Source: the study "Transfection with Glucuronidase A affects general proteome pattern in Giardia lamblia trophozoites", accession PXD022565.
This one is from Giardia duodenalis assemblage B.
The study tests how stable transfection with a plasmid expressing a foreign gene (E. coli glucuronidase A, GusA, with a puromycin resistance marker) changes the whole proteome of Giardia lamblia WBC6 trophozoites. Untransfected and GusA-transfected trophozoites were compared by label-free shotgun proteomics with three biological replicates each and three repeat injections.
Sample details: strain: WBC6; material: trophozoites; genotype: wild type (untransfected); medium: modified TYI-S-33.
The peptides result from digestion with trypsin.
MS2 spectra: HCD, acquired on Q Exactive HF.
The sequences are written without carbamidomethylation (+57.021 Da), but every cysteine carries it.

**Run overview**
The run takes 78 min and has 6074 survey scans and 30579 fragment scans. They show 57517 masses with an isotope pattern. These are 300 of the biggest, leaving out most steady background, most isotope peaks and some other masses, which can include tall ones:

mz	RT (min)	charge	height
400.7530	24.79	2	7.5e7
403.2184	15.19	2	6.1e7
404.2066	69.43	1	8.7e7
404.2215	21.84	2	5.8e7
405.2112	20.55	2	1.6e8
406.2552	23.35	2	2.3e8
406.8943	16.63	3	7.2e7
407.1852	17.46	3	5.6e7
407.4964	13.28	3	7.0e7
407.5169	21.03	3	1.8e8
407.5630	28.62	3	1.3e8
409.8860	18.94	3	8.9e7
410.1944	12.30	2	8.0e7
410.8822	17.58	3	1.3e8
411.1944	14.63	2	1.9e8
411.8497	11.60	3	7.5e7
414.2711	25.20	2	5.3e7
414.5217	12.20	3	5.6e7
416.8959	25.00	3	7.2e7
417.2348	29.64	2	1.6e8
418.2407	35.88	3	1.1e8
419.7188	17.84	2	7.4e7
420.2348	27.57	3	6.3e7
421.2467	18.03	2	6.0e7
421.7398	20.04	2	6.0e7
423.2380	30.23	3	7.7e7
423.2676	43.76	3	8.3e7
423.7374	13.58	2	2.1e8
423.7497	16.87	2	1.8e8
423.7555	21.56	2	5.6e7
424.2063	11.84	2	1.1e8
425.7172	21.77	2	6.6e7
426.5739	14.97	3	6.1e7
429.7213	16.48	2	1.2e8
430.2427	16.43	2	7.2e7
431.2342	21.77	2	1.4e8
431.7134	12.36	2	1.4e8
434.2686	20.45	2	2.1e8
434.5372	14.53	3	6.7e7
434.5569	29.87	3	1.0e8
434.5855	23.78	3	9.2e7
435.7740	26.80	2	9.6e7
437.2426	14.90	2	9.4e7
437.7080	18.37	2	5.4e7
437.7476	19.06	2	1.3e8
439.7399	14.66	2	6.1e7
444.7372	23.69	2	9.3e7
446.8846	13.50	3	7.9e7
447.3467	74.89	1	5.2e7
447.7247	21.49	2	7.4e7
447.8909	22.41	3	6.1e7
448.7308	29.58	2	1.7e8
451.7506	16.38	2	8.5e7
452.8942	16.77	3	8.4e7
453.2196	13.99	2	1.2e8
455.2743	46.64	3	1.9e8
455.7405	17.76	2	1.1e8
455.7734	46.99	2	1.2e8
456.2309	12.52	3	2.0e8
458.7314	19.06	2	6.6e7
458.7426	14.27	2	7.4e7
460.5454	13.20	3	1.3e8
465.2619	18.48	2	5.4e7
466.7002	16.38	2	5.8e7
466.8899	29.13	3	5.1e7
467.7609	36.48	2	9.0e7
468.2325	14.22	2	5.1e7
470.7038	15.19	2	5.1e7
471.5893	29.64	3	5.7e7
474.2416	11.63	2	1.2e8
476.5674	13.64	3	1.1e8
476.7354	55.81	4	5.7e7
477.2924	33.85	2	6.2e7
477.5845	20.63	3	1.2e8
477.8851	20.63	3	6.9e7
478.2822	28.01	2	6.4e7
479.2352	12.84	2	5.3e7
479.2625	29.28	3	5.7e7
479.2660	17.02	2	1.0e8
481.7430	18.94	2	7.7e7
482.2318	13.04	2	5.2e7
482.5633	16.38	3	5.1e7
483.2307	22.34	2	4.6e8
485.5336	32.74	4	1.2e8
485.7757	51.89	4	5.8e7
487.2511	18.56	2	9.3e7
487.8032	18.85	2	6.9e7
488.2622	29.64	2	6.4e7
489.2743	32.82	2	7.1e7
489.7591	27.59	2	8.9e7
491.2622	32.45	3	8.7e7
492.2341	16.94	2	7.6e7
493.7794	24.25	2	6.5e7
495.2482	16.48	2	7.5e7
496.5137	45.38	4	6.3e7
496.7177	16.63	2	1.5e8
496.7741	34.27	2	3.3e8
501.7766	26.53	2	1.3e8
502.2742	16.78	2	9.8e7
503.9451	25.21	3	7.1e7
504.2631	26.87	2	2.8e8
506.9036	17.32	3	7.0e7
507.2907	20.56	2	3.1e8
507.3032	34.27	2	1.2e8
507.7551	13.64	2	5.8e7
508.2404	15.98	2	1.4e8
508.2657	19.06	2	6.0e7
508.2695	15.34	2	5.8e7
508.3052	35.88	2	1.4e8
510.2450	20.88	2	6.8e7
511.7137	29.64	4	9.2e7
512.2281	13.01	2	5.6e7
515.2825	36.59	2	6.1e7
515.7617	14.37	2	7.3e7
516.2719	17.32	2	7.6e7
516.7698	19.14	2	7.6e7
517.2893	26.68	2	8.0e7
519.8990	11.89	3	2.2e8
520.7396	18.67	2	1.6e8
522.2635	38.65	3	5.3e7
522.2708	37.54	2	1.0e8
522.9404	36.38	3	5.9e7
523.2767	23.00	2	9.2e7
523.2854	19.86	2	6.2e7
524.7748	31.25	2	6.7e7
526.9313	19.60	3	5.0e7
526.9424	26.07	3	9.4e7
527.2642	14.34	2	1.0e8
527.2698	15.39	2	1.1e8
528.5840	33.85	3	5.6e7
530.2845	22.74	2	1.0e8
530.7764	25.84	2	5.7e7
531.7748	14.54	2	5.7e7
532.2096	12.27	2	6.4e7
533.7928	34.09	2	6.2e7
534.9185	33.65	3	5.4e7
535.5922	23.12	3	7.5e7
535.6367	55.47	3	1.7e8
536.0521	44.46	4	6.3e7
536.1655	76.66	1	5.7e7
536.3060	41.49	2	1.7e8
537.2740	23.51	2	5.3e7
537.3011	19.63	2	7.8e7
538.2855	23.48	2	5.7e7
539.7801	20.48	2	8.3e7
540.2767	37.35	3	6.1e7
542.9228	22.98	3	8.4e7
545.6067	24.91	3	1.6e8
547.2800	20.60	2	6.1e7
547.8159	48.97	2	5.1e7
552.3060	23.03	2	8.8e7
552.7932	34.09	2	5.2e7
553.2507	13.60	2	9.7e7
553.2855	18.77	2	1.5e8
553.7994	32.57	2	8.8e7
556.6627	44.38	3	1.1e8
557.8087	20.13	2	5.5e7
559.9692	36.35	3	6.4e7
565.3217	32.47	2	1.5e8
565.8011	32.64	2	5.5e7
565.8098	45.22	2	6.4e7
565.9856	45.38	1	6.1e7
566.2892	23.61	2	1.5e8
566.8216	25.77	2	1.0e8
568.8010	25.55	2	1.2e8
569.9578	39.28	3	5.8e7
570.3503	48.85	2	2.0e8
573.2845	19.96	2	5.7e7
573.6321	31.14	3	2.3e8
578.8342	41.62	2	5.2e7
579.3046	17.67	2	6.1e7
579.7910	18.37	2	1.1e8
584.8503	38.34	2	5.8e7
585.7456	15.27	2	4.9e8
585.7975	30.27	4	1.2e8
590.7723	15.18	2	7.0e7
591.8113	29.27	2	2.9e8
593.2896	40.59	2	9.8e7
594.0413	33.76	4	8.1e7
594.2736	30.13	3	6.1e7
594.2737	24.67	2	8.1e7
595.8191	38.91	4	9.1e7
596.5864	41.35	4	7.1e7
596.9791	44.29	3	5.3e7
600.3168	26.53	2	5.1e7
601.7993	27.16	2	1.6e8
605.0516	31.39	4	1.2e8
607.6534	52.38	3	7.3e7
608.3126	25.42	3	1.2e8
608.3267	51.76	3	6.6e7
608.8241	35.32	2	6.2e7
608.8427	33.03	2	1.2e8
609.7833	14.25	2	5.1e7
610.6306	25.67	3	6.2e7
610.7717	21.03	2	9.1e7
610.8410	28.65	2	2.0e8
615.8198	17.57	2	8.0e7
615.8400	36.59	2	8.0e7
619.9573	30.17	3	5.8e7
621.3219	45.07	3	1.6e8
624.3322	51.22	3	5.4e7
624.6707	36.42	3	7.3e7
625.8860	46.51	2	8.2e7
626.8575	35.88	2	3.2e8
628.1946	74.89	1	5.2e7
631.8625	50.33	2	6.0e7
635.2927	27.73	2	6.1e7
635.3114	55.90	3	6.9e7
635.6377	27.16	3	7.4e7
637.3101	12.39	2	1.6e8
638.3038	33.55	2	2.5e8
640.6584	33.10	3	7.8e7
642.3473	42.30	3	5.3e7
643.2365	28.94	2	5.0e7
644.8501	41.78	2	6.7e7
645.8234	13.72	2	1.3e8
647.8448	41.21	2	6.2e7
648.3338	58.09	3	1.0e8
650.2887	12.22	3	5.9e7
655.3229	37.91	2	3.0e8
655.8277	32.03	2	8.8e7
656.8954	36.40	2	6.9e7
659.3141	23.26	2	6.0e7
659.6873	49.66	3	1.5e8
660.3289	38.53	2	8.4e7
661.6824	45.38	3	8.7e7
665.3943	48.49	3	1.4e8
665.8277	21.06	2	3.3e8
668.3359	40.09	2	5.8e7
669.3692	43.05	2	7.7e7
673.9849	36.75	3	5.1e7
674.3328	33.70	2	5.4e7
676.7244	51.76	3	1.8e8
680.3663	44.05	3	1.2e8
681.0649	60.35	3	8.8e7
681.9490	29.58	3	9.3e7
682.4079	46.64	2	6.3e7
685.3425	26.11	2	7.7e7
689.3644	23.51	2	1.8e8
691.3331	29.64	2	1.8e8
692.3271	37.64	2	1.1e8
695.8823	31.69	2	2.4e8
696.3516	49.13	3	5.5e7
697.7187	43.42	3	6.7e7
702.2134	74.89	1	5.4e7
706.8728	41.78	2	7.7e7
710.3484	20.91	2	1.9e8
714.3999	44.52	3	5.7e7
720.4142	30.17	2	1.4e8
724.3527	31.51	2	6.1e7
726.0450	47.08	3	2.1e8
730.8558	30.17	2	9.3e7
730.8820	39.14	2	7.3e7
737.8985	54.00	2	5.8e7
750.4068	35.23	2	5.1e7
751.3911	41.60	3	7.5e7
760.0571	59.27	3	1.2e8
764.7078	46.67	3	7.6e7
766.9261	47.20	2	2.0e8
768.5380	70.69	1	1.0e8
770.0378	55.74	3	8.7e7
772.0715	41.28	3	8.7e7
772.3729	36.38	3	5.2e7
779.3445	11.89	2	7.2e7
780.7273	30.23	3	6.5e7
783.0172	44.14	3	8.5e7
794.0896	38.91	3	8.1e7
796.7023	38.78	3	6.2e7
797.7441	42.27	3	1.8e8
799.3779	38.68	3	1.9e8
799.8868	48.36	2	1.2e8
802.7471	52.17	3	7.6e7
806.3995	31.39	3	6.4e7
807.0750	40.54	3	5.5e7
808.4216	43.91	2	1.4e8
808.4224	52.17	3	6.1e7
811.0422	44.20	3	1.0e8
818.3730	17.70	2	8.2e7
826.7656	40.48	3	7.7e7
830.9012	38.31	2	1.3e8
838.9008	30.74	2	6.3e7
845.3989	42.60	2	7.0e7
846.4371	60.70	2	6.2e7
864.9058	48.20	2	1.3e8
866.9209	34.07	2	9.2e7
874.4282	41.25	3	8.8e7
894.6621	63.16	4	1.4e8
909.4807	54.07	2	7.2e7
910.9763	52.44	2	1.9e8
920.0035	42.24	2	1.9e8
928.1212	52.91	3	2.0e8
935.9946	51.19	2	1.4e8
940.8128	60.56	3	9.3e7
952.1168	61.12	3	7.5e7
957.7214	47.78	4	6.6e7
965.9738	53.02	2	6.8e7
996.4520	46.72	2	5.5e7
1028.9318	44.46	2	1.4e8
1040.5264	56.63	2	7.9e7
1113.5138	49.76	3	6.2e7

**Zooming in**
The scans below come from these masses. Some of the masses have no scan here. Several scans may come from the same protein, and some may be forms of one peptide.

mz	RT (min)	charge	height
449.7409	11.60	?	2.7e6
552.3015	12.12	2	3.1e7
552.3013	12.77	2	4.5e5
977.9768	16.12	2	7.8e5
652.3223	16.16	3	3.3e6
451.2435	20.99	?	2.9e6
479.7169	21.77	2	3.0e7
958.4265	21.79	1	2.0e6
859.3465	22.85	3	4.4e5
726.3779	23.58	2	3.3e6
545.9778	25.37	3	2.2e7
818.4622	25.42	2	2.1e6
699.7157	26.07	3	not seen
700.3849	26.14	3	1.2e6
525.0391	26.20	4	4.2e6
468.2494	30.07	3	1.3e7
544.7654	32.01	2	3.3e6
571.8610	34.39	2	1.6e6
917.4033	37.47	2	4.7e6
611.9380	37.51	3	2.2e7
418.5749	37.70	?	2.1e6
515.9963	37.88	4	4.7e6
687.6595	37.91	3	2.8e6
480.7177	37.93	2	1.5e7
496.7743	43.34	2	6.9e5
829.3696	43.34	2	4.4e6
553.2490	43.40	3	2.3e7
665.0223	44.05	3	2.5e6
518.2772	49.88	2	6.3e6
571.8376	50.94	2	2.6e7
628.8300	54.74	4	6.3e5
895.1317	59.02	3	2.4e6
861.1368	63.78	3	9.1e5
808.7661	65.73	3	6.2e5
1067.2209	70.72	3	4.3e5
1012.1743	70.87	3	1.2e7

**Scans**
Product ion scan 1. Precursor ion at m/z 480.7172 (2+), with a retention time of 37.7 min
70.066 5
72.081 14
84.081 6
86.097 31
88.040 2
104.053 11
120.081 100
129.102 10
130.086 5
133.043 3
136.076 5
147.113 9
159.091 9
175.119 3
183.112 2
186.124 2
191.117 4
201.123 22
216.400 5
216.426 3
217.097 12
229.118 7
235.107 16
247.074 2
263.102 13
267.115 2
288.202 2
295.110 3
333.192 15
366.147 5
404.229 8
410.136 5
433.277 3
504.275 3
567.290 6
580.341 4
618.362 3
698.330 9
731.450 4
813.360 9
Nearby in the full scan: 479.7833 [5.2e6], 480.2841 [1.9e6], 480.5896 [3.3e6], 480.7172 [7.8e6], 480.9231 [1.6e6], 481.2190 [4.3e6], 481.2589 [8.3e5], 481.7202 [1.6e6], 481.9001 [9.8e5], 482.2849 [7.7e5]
Candidate: FDMYAWK, probability 99%
Peak identities:
- 147.113: y1
- 333.192: y2
- 404.229: y3
- 567.290: y4
- 698.330: y5
- 813.360: y6
- 263.102: b2
- 129.102: y1-H2O
- 130.086: y1-NH3
- 235.107: a2
- 366.147: a3
- 247.074: int DM
- 267.115: int MY-CO
- 295.110: int MY
- 410.136: int DMY
- 84.081: imm K-NH3
- 88.040: imm D
- 104.053: imm M
- 120.081: imm F
- 136.076: imm Y
- 159.091: imm W

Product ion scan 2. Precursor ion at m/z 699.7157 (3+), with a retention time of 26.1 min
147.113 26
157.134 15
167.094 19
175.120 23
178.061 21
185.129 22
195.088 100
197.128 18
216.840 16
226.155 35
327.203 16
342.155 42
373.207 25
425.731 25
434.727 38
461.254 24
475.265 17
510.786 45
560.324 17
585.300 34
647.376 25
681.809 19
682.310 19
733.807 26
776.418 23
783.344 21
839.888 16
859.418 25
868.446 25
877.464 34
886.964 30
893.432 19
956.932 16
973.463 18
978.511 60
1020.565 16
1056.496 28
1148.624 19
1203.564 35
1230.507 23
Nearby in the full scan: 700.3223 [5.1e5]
Candidate: VPKPGHSFVAVTTEGSKLDK, probability 99%
Peak identities:
- 147.113: y1
- 647.376: y6
- 776.418: y7
- 877.464: y8
- 978.511: y9
- 1148.624: y11
- 886.964: y17 2+
- 197.128: b2
- 425.731: b8 2+
- 475.265: b9 2+
- 1020.565: b10
- 510.786: b10 2+
- 560.324: b11 2+
- 373.207: int AVTT

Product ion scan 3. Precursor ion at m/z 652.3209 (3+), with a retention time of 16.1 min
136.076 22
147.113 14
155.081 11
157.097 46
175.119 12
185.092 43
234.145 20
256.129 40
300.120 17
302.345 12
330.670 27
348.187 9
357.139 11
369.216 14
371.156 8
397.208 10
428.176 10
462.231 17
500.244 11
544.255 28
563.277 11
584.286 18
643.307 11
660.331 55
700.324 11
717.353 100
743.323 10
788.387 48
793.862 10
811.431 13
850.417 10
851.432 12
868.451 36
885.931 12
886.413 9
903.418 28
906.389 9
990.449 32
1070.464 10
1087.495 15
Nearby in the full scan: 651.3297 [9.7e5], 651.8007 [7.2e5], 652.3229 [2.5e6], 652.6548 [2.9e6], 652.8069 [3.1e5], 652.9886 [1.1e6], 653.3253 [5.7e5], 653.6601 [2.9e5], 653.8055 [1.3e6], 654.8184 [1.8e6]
Candidate: SPALKENAGPSDAGPTNNSK, probability 99%
Peak identities:
- 147.113: y1
- 234.145: y2
- 348.187: y3
- 462.231: y4
- 563.277: y5
- 660.331: y6
- 330.670: y6 2+
- 717.353: y7
- 788.387: y8
- 903.418: y9
- 990.449: y10
- 1087.495: y11
- 544.255: y11 2+
- 850.417: y17 2+
- 885.931: y18 2+
- 185.092: b2
- 256.129: b3
- 369.216: b4
- 811.431: b8
- 868.451: b9
- 584.286: b12 2+
- 643.307: y6-NH3
- 700.324: y7-NH3
- 851.432: b9-NH3
- 157.097: a2
- 155.081: int GP
- 300.120: int PSD
- 357.139: int GPSD
- 371.156: int PSDA
- 428.176: int PSDAG

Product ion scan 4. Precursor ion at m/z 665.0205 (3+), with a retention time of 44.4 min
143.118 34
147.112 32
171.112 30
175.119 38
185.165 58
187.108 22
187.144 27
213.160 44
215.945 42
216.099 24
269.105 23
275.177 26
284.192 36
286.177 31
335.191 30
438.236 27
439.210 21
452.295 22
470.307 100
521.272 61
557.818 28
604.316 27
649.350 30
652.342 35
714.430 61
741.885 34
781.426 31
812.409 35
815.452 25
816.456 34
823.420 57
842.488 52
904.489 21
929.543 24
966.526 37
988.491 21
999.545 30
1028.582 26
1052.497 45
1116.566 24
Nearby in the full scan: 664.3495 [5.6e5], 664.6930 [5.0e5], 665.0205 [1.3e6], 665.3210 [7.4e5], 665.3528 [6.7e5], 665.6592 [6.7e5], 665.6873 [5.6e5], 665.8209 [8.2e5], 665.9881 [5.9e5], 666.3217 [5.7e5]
Candidate: MHVAPIYTISVQTIYQK picked at isotope +1, probability 70%; or MHVAPIYTISVQ[+0.9840]TIYQK, probability 5%; or anything else, probability 25%
Peak identities under the best match:
- 147.112: y1
- 438.236: y3
- 966.526: y8
- 269.105: b2
- 439.210: b4
- 649.350: b6
- 812.409: b7

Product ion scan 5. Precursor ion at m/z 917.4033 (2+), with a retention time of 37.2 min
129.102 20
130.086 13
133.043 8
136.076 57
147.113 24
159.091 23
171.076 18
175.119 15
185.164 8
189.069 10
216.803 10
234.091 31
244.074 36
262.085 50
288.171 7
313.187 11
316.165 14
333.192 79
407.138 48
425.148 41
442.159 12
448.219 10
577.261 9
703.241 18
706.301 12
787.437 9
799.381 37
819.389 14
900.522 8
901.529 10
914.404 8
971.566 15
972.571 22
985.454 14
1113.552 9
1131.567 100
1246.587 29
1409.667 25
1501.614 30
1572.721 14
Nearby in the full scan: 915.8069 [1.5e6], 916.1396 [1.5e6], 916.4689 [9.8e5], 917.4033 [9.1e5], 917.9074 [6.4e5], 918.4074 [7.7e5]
Candidate: CTYYDPSKLEEDWK, probability 99%
Peak identities:
- 147.113: y1
- 333.192: y2
- 448.219: y3
- 577.261: y4
- 706.301: y5
- 819.389: y6
- 1131.567: y9
- 1246.587: y10
- 1409.667: y11
- 1572.721: y12
- 262.085: b2
- 425.148: b3
- 703.241: b5
- 1501.614: b12
- 129.102: y1-H2O
- 130.086: y1-NH3
- 316.165: y2-NH3
- 1113.552: y9-H2O
- 244.074: b2-H2O
- 407.138: b3-H2O
- 133.043: a1
- 234.091: a2
- 313.187: int PSK
- 442.159: int YYD
- 136.076: imm Y
- 159.091: imm W

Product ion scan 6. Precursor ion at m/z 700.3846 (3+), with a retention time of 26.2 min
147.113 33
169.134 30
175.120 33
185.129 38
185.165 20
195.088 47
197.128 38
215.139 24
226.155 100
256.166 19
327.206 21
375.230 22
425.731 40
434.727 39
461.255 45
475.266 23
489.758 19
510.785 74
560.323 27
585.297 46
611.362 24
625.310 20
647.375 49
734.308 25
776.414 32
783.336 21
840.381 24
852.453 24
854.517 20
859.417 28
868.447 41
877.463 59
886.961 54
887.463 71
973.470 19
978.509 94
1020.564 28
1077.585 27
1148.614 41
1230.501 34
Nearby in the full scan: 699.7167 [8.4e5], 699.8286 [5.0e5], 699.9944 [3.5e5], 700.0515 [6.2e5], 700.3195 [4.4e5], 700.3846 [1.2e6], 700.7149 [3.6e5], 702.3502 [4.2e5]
Candidate: VPKPGHSFVAVTTEGSKLDK picked at isotope +2, probability 99%
Peak identities:
- 147.113: y1
- 647.375: y6
- 776.414: y7
- 877.463: y8
- 978.509: y9
- 489.758: y9 2+
- 1077.585: y10
- 1148.614: y11
- 886.961: y17 2+
- 197.128: b2
- 425.731: b8 2+
- 475.266: b9 2+
- 1020.564: b10
- 510.785: b10 2+
- 560.323: b11 2+
- 169.134: a2
- 195.088: int GH
- 226.155: int PK
- 625.310: int PGHSFV
- 887.463: y17 2+ isotope

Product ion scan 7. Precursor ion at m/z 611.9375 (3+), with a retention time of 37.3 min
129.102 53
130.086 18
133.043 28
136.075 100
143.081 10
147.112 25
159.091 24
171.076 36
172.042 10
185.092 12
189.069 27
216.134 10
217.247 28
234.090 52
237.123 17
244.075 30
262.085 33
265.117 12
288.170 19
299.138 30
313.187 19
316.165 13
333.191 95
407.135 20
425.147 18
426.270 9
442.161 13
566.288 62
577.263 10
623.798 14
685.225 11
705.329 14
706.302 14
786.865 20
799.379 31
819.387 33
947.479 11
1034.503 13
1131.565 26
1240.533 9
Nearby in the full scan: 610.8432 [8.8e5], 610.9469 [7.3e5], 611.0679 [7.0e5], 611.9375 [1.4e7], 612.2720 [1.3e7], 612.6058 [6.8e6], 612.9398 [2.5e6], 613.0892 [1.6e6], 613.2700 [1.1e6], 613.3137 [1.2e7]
Same neutral mass as scan 5, at another charge and at about the same time. Shared peaks include that scan's b2, b3, y1, y2, y4, y5, y6 and y9.
Candidate: CTYYDPSKLEEDWK, probability 99%
Peak identities:
- 147.112: y1
- 333.191: y2
- 577.263: y4
- 706.302: y5
- 819.387: y6
- 947.479: y7
- 1034.503: y8
- 1131.565: y9
- 566.288: y9 2+
- 623.798: y10 2+
- 705.329: y11 2+
- 786.865: y12 2+
- 262.085: b2
- 425.147: b3
- 129.102: y1-H2O
- 130.086: y1-NH3
- 316.165: y2-NH3
- 244.075: b2-H2O
- 407.135: b3-H2O
- 685.225: b5-H2O
- 133.043: a1
- 234.090: a2
- 185.092: int PS
- 216.134: int SK
- 237.123: int TY-CO
- 265.117: int TY
- 313.187: int PSK
- 426.270: int PSKL
- 442.161: int YYD
- 136.075: imm Y
- 159.091: imm W

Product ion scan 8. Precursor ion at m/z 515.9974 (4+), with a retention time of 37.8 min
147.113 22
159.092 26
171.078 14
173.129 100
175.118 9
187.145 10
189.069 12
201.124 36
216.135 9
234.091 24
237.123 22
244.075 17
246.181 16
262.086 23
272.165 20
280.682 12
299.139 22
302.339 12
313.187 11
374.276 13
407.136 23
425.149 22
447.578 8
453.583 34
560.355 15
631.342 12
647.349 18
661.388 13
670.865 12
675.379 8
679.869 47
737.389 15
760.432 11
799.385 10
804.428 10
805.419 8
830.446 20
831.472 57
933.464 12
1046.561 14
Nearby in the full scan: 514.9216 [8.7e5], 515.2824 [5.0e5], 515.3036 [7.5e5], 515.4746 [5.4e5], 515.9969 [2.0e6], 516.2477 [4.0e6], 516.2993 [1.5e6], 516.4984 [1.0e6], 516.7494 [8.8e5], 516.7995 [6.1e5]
Against scan 5, this peptide measures about 227.17 Da heavier. Recurring here: that scan's b2, b3 and y1. Shifted by that mass: scan 5's y2 to 560.355 (y4 here), y3 to 675.379 (y5 here), y4 to 804.428 (y6 here), y5 to 933.464 (y7 here), y6 to 1046.561 (y8 here).
Candidate: CTYYDPSKLEEDWKVK, probability 99%
Peak identities:
- 147.113: y1
- 246.181: y2
- 374.276: y3
- 560.355: y4
- 280.682: y4 2+
- 675.379: y5
- 804.428: y6
- 933.464: y7
- 1046.561: y8
- 631.342: y10 2+
- 679.869: y11 2+
- 453.583: y11 3+
- 737.389: y12 2+
- 262.086: b2
- 425.149: b3
- 272.165: y4-NH3 2+
- 670.865: y11-H2O 2+
- 244.075: b2-H2O
- 407.136: b3-H2O
- 234.091: a2
- 216.135: int SK
- 313.187: int PSK
- 159.092: imm W

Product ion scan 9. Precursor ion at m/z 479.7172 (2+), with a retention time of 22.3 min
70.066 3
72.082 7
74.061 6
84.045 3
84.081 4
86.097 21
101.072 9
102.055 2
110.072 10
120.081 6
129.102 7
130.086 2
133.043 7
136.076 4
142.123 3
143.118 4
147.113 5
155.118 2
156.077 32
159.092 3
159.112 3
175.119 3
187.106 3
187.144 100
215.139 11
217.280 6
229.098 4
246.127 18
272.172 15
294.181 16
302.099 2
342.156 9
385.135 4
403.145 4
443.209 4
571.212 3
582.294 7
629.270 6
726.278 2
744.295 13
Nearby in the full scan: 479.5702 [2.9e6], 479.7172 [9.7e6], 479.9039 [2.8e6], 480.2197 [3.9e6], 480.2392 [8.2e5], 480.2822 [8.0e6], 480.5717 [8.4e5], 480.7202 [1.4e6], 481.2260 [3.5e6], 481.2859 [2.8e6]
Candidate: TIDGETWH, probability 99%
Peak identities:
- 156.077: y1
- 342.156: y2
- 443.209: y3
- 629.270: y5
- 744.295: y6
- 215.139: b2
- 726.278: y6-H2O
- 74.061: a1
- 187.144: a2
- 302.099: int DGE
- 403.145: int DGET
- 84.045: imm E-H2O
- 86.097: imm L/I
- 102.055: imm E
- 110.072: imm H
- 159.092: imm W

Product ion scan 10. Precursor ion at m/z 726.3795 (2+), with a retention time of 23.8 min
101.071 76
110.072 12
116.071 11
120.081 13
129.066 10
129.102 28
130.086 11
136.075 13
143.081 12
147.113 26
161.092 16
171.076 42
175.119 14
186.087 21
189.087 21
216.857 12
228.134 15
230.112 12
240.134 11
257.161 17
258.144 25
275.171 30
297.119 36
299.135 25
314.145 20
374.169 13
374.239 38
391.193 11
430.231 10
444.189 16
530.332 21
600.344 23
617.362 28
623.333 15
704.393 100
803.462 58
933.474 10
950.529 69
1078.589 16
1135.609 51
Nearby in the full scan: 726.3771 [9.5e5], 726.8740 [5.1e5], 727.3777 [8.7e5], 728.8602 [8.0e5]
Candidate: STQGQFVSSGVVQK, probability 99%
Peak identities:
- 147.113: y1
- 275.171: y2
- 374.239: y3
- 530.332: y5
- 617.362: y6
- 704.393: y7
- 803.462: y8
- 950.529: y9
- 1078.589: y10
- 1135.609: y11
- 189.087: b2
- 374.169: b4
- 129.102: y1-H2O
- 130.086: y1-NH3
- 257.161: y2-H2O
- 258.144: y2-NH3
- 623.333: y12-H2O 2+
- 171.076: b2-H2O
- 299.135: b3-H2O
- 161.092: a2
- 186.087: int QG
- 228.134: int VQ
- 230.112: int TQ
- 314.145: int QGQ
- 101.071: imm Q
- 120.081: imm F

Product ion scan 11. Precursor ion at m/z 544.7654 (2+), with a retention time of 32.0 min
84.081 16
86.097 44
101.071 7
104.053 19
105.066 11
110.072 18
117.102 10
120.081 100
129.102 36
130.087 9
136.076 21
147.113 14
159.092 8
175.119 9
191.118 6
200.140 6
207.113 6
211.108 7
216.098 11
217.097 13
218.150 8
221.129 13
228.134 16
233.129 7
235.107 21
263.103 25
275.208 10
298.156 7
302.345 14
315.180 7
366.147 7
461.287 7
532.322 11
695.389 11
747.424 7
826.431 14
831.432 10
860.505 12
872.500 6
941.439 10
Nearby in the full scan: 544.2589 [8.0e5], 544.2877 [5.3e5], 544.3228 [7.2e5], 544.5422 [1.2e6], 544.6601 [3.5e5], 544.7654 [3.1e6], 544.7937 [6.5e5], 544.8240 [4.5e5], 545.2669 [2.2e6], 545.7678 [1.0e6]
Compared with scan 1, this peptide measures about 128.10 Da heavier. Shared peaks include scan 1's b2 and y1. Moved by the same mass: scan 1's y2 to 461.287 (y3 here), y3 to 532.322 (y4 here), y4 to 695.389 (y5 here), y5 to 826.431 (y6 here).
Candidate: FDMYAWKK, probability 99%
Peak identities:
- 147.113: y1
- 275.208: y2
- 461.287: y3
- 532.322: y4
- 695.389: y5
- 826.431: y6
- 263.103: b2
- 129.102: y1-H2O
- 130.087: y1-NH3
- 235.107: a2
- 366.147: a3
- 315.180: int WK
- 84.081: imm K-NH3
- 104.053: imm M
- 120.081: imm F
- 136.076: imm Y
- 159.092: imm W

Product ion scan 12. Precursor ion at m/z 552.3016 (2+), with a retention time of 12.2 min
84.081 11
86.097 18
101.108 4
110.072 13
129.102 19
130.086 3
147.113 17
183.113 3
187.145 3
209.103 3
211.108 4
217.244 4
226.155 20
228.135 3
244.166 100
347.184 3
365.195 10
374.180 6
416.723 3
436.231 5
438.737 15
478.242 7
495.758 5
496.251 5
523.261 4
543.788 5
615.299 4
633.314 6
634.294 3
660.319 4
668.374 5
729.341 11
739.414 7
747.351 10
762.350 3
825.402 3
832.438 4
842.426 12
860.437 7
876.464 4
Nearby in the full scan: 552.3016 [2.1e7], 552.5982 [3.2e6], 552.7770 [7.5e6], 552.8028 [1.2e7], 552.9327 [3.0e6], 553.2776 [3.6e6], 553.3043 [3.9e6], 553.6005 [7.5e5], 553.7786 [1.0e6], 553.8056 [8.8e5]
Candidate: LNHASHSIPK, probability 99%
Peak identities:
- 147.113: y1
- 244.166: y2
- 668.374: y6
- 739.414: y7
- 876.464: y8
- 438.737: y8 2+
- 495.758: y9 2+
- 228.135: b2
- 365.195: b3
- 436.231: b4
- 523.261: b5
- 660.319: b6
- 747.351: b7
- 374.180: b7 2+
- 860.437: b8
- 129.102: y1-H2O
- 130.086: y1-NH3
- 226.155: y2-H2O
- 211.108: b2-NH3
- 347.184: b3-H2O
- 729.341: b7-H2O
- 842.426: b8-H2O
- 832.438: a8
- 543.788: precursor-NH3 2+
- 209.103: int HA
- 84.081: imm K-NH3
- 86.097: imm L/I
- 101.108: imm K
- 110.072: imm H

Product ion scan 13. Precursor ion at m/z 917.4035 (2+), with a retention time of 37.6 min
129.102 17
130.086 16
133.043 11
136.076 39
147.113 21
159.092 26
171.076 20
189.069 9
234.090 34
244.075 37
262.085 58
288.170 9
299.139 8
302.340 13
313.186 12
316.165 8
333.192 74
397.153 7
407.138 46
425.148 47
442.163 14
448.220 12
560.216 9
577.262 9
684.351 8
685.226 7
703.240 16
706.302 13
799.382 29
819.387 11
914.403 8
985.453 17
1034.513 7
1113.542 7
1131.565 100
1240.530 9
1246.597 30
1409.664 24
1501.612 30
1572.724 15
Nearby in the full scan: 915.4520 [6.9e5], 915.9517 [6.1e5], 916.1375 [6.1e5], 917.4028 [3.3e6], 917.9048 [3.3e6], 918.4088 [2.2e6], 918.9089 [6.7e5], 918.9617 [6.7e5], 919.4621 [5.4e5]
Same precursor as scan 5 and at about the same time. Recurring here: scan 5's y3, y4, y5, y6, y9, y10, y11 and y12.
Candidate: CTYYDPSKLEEDWK, probability 99%
Peak identities:
- 147.113: y1
- 333.192: y2
- 448.220: y3
- 577.262: y4
- 706.302: y5
- 819.387: y6
- 1034.513: y8
- 1131.565: y9
- 1246.597: y10
- 1409.664: y11
- 1572.724: y12
- 262.085: b2
- 425.148: b3
- 703.240: b5
- 1501.612: b12
- 129.102: y1-H2O
- 130.086: y1-NH3
- 316.165: y2-NH3
- 244.075: b2-H2O
- 407.138: b3-H2O
- 685.226: b5-H2O
- 133.043: a1
- 234.090: a2
- 397.153: a3
- 313.186: int PSK
- 442.163: int YYD
- 684.351: int PSKLEE
- 136.076: imm Y
- 159.092: imm W

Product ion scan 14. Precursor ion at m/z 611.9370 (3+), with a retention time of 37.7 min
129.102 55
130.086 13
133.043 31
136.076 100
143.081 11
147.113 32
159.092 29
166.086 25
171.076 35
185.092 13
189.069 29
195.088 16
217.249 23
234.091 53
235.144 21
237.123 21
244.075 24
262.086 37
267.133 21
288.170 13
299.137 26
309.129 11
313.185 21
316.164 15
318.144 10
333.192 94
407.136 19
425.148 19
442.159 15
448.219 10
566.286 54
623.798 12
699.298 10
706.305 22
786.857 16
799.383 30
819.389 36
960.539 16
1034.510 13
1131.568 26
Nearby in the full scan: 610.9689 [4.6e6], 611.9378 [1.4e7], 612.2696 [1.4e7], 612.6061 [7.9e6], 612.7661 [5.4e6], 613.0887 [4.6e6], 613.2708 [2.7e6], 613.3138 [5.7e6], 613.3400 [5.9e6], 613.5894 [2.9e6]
Same precursor as scan 7 and at about the same time. The peaks in common include scan 7's y2, y5, y6, y8, y9, y9 2+, y10 2+ and y12 2+.
Candidate: CTYYDPSKLEEDWK, probability 99%
Peak identities:
- 147.113: y1
- 333.192: y2
- 448.219: y3
- 706.305: y5
- 819.389: y6
- 1034.510: y8
- 1131.568: y9
- 566.286: y9 2+
- 623.798: y10 2+
- 786.857: y12 2+
- 262.086: b2
- 425.148: b3
- 129.102: y1-H2O
- 130.086: y1-NH3
- 316.164: y2-NH3
- 244.075: b2-H2O
- 407.136: b3-H2O
- 133.043: a1
- 234.091: a2
- 185.092: int PS
- 313.185: int PSK
- 442.159: int YYD
- 136.076: imm Y
- 159.092: imm W

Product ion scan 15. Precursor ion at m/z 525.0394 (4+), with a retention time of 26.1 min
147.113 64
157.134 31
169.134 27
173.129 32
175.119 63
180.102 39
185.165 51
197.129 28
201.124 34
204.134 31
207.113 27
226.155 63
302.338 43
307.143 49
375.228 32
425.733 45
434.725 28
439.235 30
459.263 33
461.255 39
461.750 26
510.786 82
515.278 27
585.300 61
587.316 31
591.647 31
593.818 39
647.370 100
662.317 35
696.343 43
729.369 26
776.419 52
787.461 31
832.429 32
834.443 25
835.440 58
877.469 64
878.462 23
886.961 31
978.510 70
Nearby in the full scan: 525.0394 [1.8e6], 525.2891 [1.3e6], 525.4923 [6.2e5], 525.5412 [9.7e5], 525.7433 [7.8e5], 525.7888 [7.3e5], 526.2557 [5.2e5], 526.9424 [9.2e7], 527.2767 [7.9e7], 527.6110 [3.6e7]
The same neutral mass as scan 2, in a different charge state and at about the same time. Recurring here: that scan's b8 2+, b10 2+, y1, y6, y7, y8, y9 and y17 2+.
Candidate: VPKPGHSFVAVTTEGSKLDK, probability 99%
Peak identities:
- 147.113: y1
- 375.228: y3
- 647.370: y6
- 776.419: y7
- 877.469: y8
- 439.235: y8 2+
- 978.510: y9
- 886.961: y17 2+
- 591.647: y17 3+
- 197.129: b2
- 425.733: b8 2+
- 510.786: b10 2+
- 878.462: y17-NH3 2+
- 169.134: a2
- 173.129: int VT-CO
- 201.124: int VT
- 226.155: int PK

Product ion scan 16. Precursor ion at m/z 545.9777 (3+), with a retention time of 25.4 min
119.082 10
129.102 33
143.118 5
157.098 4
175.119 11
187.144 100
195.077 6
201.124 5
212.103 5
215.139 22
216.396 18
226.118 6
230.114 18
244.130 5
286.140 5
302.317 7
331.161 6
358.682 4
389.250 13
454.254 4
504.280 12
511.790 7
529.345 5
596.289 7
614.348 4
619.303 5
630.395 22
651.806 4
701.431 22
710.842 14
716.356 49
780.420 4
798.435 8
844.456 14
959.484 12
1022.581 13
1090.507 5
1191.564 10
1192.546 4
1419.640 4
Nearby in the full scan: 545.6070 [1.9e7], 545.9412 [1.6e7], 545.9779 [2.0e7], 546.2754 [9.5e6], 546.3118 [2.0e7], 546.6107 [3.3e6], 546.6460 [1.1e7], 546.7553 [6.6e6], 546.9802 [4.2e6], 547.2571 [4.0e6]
Candidate: KGDIVTPSHATLLQR, probability 90%
Peak identities:
- 175.119: y1
- 529.345: y4
- 630.395: y5
- 701.431: y6
- 1022.581: y9
- 511.790: y9 2+
- 614.348: b6
- 798.435: b8
- 454.254: y8-H2O 2+
- 780.420: b8-H2O
Looks chimeric with: TLTQTMDKPDDLTR, 3+, precursor 545.61. Ions: b2 215.139, y3 389.250, y4 504.280, y5 619.303, y6 716.356, y7 844.456, y8 959.484, y10 1191.564

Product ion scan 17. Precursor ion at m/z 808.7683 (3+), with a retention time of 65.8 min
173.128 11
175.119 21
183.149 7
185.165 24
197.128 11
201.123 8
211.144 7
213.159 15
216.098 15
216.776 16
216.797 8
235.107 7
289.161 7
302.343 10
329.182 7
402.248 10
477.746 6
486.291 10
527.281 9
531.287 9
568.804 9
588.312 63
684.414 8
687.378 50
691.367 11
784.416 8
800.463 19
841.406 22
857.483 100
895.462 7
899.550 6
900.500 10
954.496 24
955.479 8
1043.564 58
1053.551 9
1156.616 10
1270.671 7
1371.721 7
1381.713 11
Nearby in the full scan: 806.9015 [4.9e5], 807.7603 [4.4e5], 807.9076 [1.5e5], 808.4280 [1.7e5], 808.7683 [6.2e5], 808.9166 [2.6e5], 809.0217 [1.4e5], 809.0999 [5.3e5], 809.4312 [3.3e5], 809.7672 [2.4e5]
Candidate: VIEQQNELVTNLWGIVGELNR, probability 99%
Peak identities:
- 175.119: y1
- 289.161: y2
- 402.248: y3
- 531.287: y4
- 588.312: y5
- 687.378: y6
- 800.463: y7
- 857.483: y8
- 1043.564: y9
- 1270.671: y11
- 1371.721: y12
- 213.159: b2
- 841.406: b7
- 954.496: b8
- 1053.551: b9
- 1381.713: b12
- 185.165: a2
- 173.128: int VT-CO
- 201.123: int VT
- 216.098: int TN
- 329.182: int TNL

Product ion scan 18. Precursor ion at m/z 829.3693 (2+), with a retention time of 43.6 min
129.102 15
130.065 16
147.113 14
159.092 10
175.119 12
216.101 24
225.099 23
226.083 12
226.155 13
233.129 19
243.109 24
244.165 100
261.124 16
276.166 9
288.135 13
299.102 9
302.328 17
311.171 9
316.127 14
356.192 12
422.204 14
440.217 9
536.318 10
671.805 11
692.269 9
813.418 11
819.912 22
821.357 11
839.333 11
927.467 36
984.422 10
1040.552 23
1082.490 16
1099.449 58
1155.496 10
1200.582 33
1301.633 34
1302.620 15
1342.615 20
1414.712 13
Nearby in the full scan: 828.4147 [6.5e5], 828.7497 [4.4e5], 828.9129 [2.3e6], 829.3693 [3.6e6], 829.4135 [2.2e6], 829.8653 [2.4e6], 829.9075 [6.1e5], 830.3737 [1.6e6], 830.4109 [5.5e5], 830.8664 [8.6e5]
Candidate: WEPYFFEHYDPK, probability 90%
Peak identities:
- 147.113: y1
- 244.165: y2
- 1082.490: y8
- 1342.615: y10
- 671.805: y10 2+
- 316.127: b2
- 129.102: y1-H2O
- 226.155: y2-H2O
- 288.135: a2
- 821.357: int PYFFEH
- 159.092: imm W
Looks chimeric with: QNLTCINNYFLTR, 2+, precursor 828.91. Ions: y1 175.119, b2 243.109, y2 276.166, b3 356.192, y4 536.318, y6 813.418, y7 927.467, y8 1040.552, y9 1200.582, y10 1301.633, y11 1414.712

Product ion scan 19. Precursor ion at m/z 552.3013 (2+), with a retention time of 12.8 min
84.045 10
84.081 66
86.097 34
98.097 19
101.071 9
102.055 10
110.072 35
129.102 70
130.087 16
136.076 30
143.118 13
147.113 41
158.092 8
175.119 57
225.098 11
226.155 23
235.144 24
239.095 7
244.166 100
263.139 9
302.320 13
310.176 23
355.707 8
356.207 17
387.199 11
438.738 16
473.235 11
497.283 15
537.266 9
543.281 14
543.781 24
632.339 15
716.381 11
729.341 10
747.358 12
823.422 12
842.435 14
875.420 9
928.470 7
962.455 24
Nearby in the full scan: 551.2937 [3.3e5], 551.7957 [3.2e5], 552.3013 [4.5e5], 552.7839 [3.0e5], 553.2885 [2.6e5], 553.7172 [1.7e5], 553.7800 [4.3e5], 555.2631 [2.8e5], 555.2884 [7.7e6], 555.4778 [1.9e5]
The same precursor as scan 12. The peaks in common include scan 12's b7, y1, y2 and y8 2+.
Candidate: LNHASHSIPK, probability 90%
Peak identities:
- 147.113: y1
- 244.166: y2
- 438.738: y8 2+
- 747.358: b7
- 129.102: y1-H2O
- 130.087: y1-NH3
- 226.155: y2-H2O
- 729.341: b7-H2O
- 842.435: b8-H2O
- 543.781: precursor-NH3 2+
- 84.081: imm K-NH3
- 86.097: imm L/I
- 110.072: imm H

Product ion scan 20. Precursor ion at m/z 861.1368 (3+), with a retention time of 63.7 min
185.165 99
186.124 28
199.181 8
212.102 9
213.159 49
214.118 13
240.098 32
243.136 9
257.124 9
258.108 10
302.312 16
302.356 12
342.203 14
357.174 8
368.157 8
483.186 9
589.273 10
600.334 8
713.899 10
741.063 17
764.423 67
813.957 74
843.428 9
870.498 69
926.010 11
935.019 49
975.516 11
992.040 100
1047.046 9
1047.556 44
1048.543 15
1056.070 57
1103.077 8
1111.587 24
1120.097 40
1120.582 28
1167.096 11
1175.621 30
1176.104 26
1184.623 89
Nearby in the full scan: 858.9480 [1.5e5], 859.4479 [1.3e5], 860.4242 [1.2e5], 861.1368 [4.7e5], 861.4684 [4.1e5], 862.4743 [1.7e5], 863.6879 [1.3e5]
Candidate: VIEQQNELVTNLWGIVGELNRR picked at isotope +1, probability 90%
Peak identities:
- 600.334: y10 2+
- 713.899: y12 2+
- 764.423: y13 2+
- 813.957: y14 2+
- 870.498: y15 2+
- 935.019: y16 2+
- 992.040: y17 2+
- 1056.070: y18 2+
- 1120.097: y19 2+
- 1184.623: y20 2+
- 213.159: b2
- 342.203: b3
- 926.010: y16-H2O 2+
- 1047.556: y18-NH3 2+
- 1111.587: y19-NH3 2+
- 1175.621: y20-H2O 2+
- 1176.104: y20-NH3 2+
- 185.165: a2
- 240.098: int EQ-H2O
- 243.136: int IE
- 257.124: int QQ
- 258.108: int EQ
- 357.174: int NEL

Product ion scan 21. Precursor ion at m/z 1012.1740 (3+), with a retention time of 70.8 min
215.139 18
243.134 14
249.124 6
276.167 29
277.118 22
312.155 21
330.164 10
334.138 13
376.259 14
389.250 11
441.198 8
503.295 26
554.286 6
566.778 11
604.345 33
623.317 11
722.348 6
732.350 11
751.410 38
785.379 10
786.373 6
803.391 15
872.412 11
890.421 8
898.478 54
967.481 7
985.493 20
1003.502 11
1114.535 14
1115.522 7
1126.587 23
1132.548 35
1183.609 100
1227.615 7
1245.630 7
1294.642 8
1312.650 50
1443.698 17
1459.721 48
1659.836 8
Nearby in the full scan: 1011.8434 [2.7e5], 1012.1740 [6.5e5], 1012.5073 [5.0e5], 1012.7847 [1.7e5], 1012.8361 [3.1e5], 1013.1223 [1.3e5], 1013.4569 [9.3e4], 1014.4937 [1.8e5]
Candidate: TLSSSQQASIEIESLFEGIDFFTNITR picked at isotope +1, probability 99%
Peak identities:
- 276.167: y2
- 389.250: y3
- 503.295: y4
- 604.345: y5
- 751.410: y6
- 898.478: y7
- 1126.587: y9
- 1183.609: y10
- 1312.650: y11
- 1459.721: y12
- 1659.836: y14
- 215.139: b2
- 732.350: b7
- 803.391: b8
- 890.421: b9
- 1003.502: b10
- 1132.548: b11
- 1245.630: b12
- 1294.642: y11-H2O
- 785.379: b8-H2O
- 872.412: b9-H2O
- 985.493: b10-H2O
- 1114.535: b11-H2O
- 1115.522: b11-NH3
- 1227.615: b12-H2O
- 1443.698: b14-H2O
- 243.134: int IE
- 249.124: int FT
- 277.118: int FE
- 312.155: int SIE-H2O
- 330.164: int SIE
- 334.138: int FEG

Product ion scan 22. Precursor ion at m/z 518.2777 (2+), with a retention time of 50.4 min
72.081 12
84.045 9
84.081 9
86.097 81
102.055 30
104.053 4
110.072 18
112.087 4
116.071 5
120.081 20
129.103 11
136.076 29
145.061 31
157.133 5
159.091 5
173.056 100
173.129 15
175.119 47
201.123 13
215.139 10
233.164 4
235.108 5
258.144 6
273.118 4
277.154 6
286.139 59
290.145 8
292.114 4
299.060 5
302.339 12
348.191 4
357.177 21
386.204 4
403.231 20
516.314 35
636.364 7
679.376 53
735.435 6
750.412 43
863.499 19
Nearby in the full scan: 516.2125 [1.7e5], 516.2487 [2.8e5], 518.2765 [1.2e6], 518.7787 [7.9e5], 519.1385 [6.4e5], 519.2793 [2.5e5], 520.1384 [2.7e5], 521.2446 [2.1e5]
Candidate: [+43.0058]-ELAYLIDR, probability 90%
Peak identities:
- 175.119: y1
- 290.145: y2
- 403.231: y3
- 516.314: y4
- 679.376: y5
- 750.412: y6
- 863.499: y7
- 173.056: b1
- 286.139: b2
- 357.177: b3
- 273.118: y2-NH3
- 386.204: y3-NH3
- 145.061: a1
- 258.144: a2
- 235.108: int AY
- 277.154: int YL
- 348.191: int LAY
- 84.045: imm E-H2O
- 86.097: imm L/I
- 102.055: imm E
- 112.087: imm R-NH3
- 136.076: imm Y

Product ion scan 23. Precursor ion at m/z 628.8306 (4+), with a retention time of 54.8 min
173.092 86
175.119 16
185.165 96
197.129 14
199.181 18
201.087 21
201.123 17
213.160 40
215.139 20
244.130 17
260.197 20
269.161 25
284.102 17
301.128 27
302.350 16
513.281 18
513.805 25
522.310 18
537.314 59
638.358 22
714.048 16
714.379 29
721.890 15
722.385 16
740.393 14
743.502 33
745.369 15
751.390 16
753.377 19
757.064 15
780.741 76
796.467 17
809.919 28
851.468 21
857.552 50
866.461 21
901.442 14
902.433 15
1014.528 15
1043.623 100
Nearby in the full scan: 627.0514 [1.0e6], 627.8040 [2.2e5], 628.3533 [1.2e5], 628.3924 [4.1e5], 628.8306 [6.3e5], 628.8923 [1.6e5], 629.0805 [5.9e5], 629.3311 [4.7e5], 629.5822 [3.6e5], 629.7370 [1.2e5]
Candidate: TAAEIASHLLGSMIEHNVFSTRK, probability 90%
Peak identities:
- 638.358: y5
- 851.468: y7
- 753.377: y13 2+
- 809.919: y14 2+
- 866.461: y15 2+
- 714.048: y19 3+
- 757.064: y20 3+
- 780.741: y21 3+
- 173.092: b2
- 244.130: b3
- 714.379: y19 3+ isotope

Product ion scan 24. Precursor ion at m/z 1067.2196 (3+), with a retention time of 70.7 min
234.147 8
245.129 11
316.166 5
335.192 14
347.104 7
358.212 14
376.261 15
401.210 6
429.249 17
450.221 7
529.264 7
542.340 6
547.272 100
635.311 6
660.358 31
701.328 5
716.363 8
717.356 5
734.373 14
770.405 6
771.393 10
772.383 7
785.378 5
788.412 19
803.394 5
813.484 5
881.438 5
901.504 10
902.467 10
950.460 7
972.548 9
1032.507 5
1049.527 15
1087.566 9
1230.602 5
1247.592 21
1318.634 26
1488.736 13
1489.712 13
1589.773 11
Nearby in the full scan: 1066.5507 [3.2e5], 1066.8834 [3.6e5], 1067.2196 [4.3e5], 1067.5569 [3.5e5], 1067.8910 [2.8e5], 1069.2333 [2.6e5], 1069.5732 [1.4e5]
Candidate: LATDSFVFSVPFLAITGIACDAIQLPDTSK picked at isotope +2, probability 99%
Peak identities:
- 234.147: y2
- 335.192: y3
- 450.221: y4
- 547.272: y5
- 660.358: y6
- 788.412: y7
- 901.504: y8
- 972.548: y9
- 1087.566: y10
- 1247.592: y11
- 1318.634: y12
- 716.363: y13 2+
- 1488.736: y14
- 1589.773: y15
- 401.210: b4
- 635.311: b6
- 734.373: b7
- 881.438: b8
- 529.264: y5-H2O
- 770.405: y7-H2O
- 771.393: y7-NH3
- 950.460: b9-H2O
- 1049.527: b10-H2O
- 245.129: int PF
- 347.104: int ACD
- 358.212: int PFL
- 429.249: int PFLA

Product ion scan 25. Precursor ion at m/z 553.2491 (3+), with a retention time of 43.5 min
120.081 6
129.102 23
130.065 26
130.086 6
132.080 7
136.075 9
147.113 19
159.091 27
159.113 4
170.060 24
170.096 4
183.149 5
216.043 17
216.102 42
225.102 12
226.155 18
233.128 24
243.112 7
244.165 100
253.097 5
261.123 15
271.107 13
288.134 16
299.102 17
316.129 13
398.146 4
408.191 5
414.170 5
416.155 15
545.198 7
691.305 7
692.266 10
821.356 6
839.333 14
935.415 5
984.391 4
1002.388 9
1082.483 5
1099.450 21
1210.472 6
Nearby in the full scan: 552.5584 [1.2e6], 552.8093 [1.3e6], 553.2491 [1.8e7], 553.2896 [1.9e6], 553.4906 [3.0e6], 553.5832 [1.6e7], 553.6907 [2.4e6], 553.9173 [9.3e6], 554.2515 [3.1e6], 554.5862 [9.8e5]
The same neutral mass as scan 18, at another charge and at about the same time. Shared peaks include that scan's b2, y1 and y2.
Candidate: WEPYFFEHYDPK, probability 90%
Peak identities:
- 147.113: y1
- 244.165: y2
- 316.129: b2
- 129.102: y1-H2O
- 130.086: y1-NH3
- 226.155: y2-H2O
- 288.134: a2
- 408.191: int PYF
- 416.155: int HYD
- 545.198: int EHYD
- 821.356: int PYFFEH
- 120.081: imm F
- 136.075: imm Y
- 159.091: imm W

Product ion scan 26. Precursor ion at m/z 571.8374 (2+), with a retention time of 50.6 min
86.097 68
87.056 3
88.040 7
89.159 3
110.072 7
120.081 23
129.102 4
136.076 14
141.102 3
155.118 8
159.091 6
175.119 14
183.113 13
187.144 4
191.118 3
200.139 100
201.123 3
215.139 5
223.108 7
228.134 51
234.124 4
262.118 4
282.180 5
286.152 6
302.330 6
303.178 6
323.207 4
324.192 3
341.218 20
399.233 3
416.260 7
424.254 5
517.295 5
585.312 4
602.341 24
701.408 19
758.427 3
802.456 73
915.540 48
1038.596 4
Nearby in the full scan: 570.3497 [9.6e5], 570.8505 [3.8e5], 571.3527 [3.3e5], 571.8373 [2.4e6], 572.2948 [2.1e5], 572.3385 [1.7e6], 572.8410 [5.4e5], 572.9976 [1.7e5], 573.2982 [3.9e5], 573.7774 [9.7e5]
Candidate: NLITVWLQR, probability 99%
Peak identities:
- 175.119: y1
- 303.178: y2
- 416.260: y3
- 602.341: y4
- 701.408: y5
- 802.456: y6
- 915.540: y7
- 228.134: b2
- 341.218: b3
- 286.152: y2-NH3
- 399.233: y3-NH3
- 585.312: y4-NH3
- 323.207: b3-H2O
- 324.192: b3-NH3
- 424.254: b4-H2O
- 87.056: a1
- 200.139: a2
- 183.113: int TV-H2O
- 187.144: int IT-CO
- 201.123: int TV
- 215.139: int IT
- 86.097: imm L/I
- 159.091: imm W

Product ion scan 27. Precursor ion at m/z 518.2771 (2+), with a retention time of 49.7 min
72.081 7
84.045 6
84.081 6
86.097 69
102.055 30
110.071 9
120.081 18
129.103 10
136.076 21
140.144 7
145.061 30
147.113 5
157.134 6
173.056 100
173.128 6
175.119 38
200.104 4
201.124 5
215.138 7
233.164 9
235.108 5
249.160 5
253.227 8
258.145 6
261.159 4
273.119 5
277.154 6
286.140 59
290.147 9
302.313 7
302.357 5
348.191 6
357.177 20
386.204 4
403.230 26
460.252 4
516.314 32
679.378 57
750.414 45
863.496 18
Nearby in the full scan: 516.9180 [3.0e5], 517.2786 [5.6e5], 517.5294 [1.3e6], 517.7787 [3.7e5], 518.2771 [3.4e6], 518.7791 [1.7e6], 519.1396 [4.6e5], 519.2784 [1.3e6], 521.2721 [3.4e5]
The same precursor as scan 22. The peaks in common include that scan's b3, y1, y2, y3, y4, y5, y6 and y7.
Candidate: [+43.0058]-ELAYLIDR, probability 90%
Peak identities:
- 175.119: y1
- 290.147: y2
- 403.230: y3
- 516.314: y4
- 679.378: y5
- 750.414: y6
- 863.496: y7
- 173.056: b1
- 286.140: b2
- 357.177: b3
- 273.119: y2-NH3
- 386.204: y3-NH3
- 145.061: a1
- 258.145: a2
- 235.108: int AY
- 249.160: int YL-CO
- 277.154: int YL
- 348.191: int LAY
- 84.045: imm E-H2O
- 86.097: imm L/I
- 102.055: imm E
- 136.076: imm Y

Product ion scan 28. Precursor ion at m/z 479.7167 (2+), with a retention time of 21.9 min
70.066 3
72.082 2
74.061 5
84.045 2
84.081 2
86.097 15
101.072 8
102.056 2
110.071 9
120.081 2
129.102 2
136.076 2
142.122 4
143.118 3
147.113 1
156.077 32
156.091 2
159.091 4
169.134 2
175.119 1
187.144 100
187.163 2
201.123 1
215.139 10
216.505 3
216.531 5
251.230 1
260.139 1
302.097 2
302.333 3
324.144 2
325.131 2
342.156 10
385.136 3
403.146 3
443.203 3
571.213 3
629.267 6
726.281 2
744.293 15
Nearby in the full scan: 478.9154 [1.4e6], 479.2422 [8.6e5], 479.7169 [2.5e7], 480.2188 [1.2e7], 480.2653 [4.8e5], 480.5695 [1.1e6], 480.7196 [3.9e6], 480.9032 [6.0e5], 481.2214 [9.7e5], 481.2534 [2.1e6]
Same precursor as scan 9 and at about the same time. Shared peaks include scan 9's b2, y1, y2, y3, y5 and y6.
Candidate: TIDGETWH, probability 99%
Peak identities:
- 156.077: y1
- 342.156: y2
- 443.203: y3
- 629.267: y5
- 744.293: y6
- 215.139: b2
- 324.144: y2-H2O
- 726.281: y6-H2O
- 74.061: a1
- 187.144: a2
- 302.097: int DGE
- 403.146: int DGET
- 84.045: imm E-H2O
- 86.097: imm L/I
- 102.056: imm E
- 110.071: imm H
- 159.091: imm W

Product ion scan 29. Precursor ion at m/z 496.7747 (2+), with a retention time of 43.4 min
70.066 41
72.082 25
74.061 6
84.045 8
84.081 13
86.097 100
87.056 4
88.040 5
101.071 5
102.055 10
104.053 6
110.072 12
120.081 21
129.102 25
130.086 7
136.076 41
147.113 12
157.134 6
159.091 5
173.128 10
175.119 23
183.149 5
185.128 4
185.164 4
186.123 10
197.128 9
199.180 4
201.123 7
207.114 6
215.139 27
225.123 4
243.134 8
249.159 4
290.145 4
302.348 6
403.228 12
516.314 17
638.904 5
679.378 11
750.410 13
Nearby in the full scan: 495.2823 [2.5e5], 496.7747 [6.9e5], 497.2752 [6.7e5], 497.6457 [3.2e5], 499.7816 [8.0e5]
Relative to scan 27, the neutral mass is about 43.00 Da lighter. Recurring here: scan 27's y1, y2, y3, y4, y5 and y6. Moved by the same mass: scan 27's b2 to 243.134.
Candidate: ELAYLIDR, probability 99%
Peak identities:
- 175.119: y1
- 290.145: y2
- 403.228: y3
- 516.314: y4
- 679.378: y5
- 750.410: y6
- 243.134: b2
- 225.123: b2-H2O
- 102.055: a1
- 215.139: a2
- 157.134: int LA-CO
- 185.128: int LA
- 84.045: imm E-H2O
- 86.097: imm L/I
- 88.040: imm D
- 136.076: imm Y

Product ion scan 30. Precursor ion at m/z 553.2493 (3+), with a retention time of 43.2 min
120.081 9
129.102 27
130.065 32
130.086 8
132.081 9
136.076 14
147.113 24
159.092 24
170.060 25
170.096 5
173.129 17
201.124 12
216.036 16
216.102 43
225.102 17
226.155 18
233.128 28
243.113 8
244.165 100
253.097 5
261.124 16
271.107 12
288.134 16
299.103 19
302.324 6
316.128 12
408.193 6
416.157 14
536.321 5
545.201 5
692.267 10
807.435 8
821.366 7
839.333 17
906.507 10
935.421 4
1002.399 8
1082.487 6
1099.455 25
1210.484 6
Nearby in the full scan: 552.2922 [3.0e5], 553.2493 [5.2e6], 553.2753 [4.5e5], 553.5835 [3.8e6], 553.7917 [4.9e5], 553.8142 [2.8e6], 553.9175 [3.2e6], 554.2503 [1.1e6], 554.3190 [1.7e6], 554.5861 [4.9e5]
The same precursor as scan 25 and at about the same time. Recurring here: that scan's b2, y1 and y2.
Candidate: WEPYFFEHYDPK, probability 90%
Peak identities:
- 147.113: y1
- 244.165: y2
- 935.421: y7
- 1082.487: y8
- 316.128: b2
- 129.102: y1-H2O
- 130.086: y1-NH3
- 226.155: y2-H2O
- 288.134: a2
- 408.193: int PYF
- 416.157: int HYD
- 545.201: int EHYD
- 120.081: imm F
- 136.076: imm Y
- 159.092: imm W

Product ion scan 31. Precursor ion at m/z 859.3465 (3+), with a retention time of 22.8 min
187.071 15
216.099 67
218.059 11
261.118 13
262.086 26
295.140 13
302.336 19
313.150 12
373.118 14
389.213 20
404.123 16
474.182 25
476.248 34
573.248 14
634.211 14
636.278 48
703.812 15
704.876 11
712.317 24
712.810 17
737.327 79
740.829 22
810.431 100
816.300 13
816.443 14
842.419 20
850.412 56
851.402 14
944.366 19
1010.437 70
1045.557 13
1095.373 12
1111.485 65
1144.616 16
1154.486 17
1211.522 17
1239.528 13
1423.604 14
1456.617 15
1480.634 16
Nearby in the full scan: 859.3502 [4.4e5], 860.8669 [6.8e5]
Candidate: DAGCETCTEAGPSQTCLTCSGGQK picked at isotope +1, probability 99%
Peak identities:
- 389.213: y4
- 476.248: y5
- 636.278: y6
- 737.327: y7
- 850.412: y8
- 1010.437: y9
- 1111.485: y10
- 1239.528: y11
- 1423.604: y13
- 712.317: y13 2+
- 1480.634: y14
- 740.829: y14 2+
- 187.071: b2
- 404.123: b4
- 634.211: b6
- 1095.373: b10
- 703.812: y13-NH3 2+
- 216.099: a3
- 218.059: int GC
- 262.086: int TC
- 295.140: int PSQ-H2O
- 313.150: int PSQ

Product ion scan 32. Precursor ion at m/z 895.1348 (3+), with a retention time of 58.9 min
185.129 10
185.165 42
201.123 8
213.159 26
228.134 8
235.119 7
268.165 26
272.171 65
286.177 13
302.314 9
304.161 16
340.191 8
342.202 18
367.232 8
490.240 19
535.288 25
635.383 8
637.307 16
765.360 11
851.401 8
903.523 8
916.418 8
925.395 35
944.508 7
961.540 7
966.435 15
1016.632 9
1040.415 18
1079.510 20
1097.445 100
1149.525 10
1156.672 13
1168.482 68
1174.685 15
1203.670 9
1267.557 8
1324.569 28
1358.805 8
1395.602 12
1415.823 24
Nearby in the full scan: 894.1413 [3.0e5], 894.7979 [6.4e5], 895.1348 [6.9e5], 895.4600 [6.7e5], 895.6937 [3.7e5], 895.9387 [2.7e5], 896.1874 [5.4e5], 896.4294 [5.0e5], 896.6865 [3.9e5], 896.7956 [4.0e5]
Candidate: VIEITPHILGTIAGVAGDCQFWER picked at isotope +1, probability 99%
Peak identities:
- 304.161: y2
- 490.240: y3
- 637.307: y4
- 765.360: y5
- 925.395: y6
- 1040.415: y7
- 1097.445: y8
- 1168.482: y9
- 1267.557: y10
- 1324.569: y11
- 1395.602: y12
- 213.159: b2
- 342.202: b3
- 903.523: b8
- 1174.685: b11
- 1358.805: b13
- 1415.823: b14
- 635.383: b6-H2O
- 1156.672: b11-H2O
- 185.165: a2
- 185.129: int IA
- 228.134: int AGV
- 235.119: int PH
- 268.165: int TIA-H2O
- 286.177: int TIA

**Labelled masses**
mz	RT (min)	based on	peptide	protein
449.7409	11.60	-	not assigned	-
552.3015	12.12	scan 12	LNHASHSIPK	Protein Translation Elongation Factor 1B subunitbeta (EF-1Bb)/1-gamma (A0A132NY55)
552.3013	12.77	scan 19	LNHASHSIPK	Protein Translation Elongation Factor 1B subunitbeta (EF-1Bb)/1-gamma (A0A132NY55)
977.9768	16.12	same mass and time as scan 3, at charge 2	SPALKENAGPSDAGPTNNSK	-
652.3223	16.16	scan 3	SPALKENAGPSDAGPTNNSK	-
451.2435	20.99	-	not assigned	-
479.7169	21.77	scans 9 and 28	TIDGETWH	Protein Translation Elongation Factor 1B subunitbeta (EF-1Bb)/1-gamma (A0A132NY55)
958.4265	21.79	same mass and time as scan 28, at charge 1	TIDGETWH	Protein Translation Elongation Factor 1B subunitbeta (EF-1Bb)/1-gamma (A0A132NY55)
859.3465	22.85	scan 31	DAGCETCTEAGPSQTCLTCSGGQK picked at isotope +1	-
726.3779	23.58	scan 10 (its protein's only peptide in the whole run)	STQGQFVSSGVVQK	Proteasome subunit beta (A0A132NS34) (rests on one peptide)
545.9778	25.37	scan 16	KGDIVTPSHATLLQR	-
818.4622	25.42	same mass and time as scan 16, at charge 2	KGDIVTPSHATLLQR	-
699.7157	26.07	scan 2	VPKPGHSFVAVTTEGSKLDK	-
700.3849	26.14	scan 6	VPKPGHSFVAVTTEGSKLDK picked at isotope +2	-
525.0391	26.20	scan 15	VPKPGHSFVAVTTEGSKLDK	-
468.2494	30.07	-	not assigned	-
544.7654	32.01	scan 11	FDMYAWKK	Protein Translation Elongation Factor 1B subunitbeta (EF-1Bb)/1-gamma (A0A132NY55)
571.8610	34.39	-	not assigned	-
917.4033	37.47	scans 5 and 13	CTYYDPSKLEEDWK	Protein Translation Elongation Factor 1B subunitbeta (EF-1Bb)/1-gamma (A0A132NY55)
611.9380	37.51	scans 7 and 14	CTYYDPSKLEEDWK	Protein Translation Elongation Factor 1B subunitbeta (EF-1Bb)/1-gamma (A0A132NY55)
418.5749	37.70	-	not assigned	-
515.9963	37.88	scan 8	CTYYDPSKLEEDWKVK	Protein Translation Elongation Factor 1B subunitbeta (EF-1Bb)/1-gamma (A0A132NY55)
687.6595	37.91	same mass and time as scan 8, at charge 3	CTYYDPSKLEEDWKVK	Protein Translation Elongation Factor 1B subunitbeta (EF-1Bb)/1-gamma (A0A132NY55)
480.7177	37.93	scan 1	FDMYAWK	Protein Translation Elongation Factor 1B subunitbeta (EF-1Bb)/1-gamma (A0A132NY55)
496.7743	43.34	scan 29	ELAYLIDR	-
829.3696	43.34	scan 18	WEPYFFEHYDPK	Protein Translation Elongation Factor 1B subunitbeta (EF-1Bb)/1-gamma (A0A132NY55)
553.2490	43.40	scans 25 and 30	WEPYFFEHYDPK	Protein Translation Elongation Factor 1B subunitbeta (EF-1Bb)/1-gamma (A0A132NY55)
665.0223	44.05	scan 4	MHVAPIYTISVQTIYQK picked at isotope +1 (uncertain)	-
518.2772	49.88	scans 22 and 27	[+43.0058]-ELAYLIDR	-
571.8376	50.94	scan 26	NLITVWLQR	Protein Translation Elongation Factor 1B subunitbeta (EF-1Bb)/1-gamma (A0A132NY55)
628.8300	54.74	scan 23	TAAEIASHLLGSMIEHNVFSTRK	-
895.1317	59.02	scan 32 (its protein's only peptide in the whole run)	VIEITPHILGTIAGVAGDCQFWER picked at isotope +1	Proteasome subunit beta (A0A132NS34) (rests on one peptide)
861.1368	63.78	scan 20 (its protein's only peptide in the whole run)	VIEQQNELVTNLWGIVGELNRR picked at isotope +1	Uncharacterized protein (A0A132P0U1) (rests on one peptide)
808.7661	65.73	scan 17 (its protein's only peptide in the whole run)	VIEQQNELVTNLWGIVGELNR	Uncharacterized protein (A0A132P0U1) (rests on one peptide)
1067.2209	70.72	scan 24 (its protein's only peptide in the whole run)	LATDSFVFSVPFLAITGIACDAIQLPDTSK picked at isotope +2	Uncharacterized protein (A0A132P0U1) (rests on one peptide)
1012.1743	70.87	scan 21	TLSSSQQASIEIESLFEGIDFFTNITR picked at isotope +1	-

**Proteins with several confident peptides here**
- Scans 1, 5, 7, 8, 9, 11, 12, 13, 14, 18, 19, 25, 26, 28 and 30: 8 peptides of Protein Translation Elongation Factor 1B subunitbeta (EF-1Bb)/1-gamma (QR46_0983, A0A132NY55). These scans cover residues 191-200, 244-251, 264-275, 282-306 and 394-401 of its 401 residues.
- Scans 10 and 32: 2 peptides of Proteasome subunit beta (QR46_3124, A0A132NS34). These scans cover residues 126-163 of its 318 residues.
- Scans 17, 20 and 24: 3 peptides of Uncharacterized protein (QR46_0075, A0A132P0U1). These scans cover residues 109-138 and 402-423 of its 429 residues.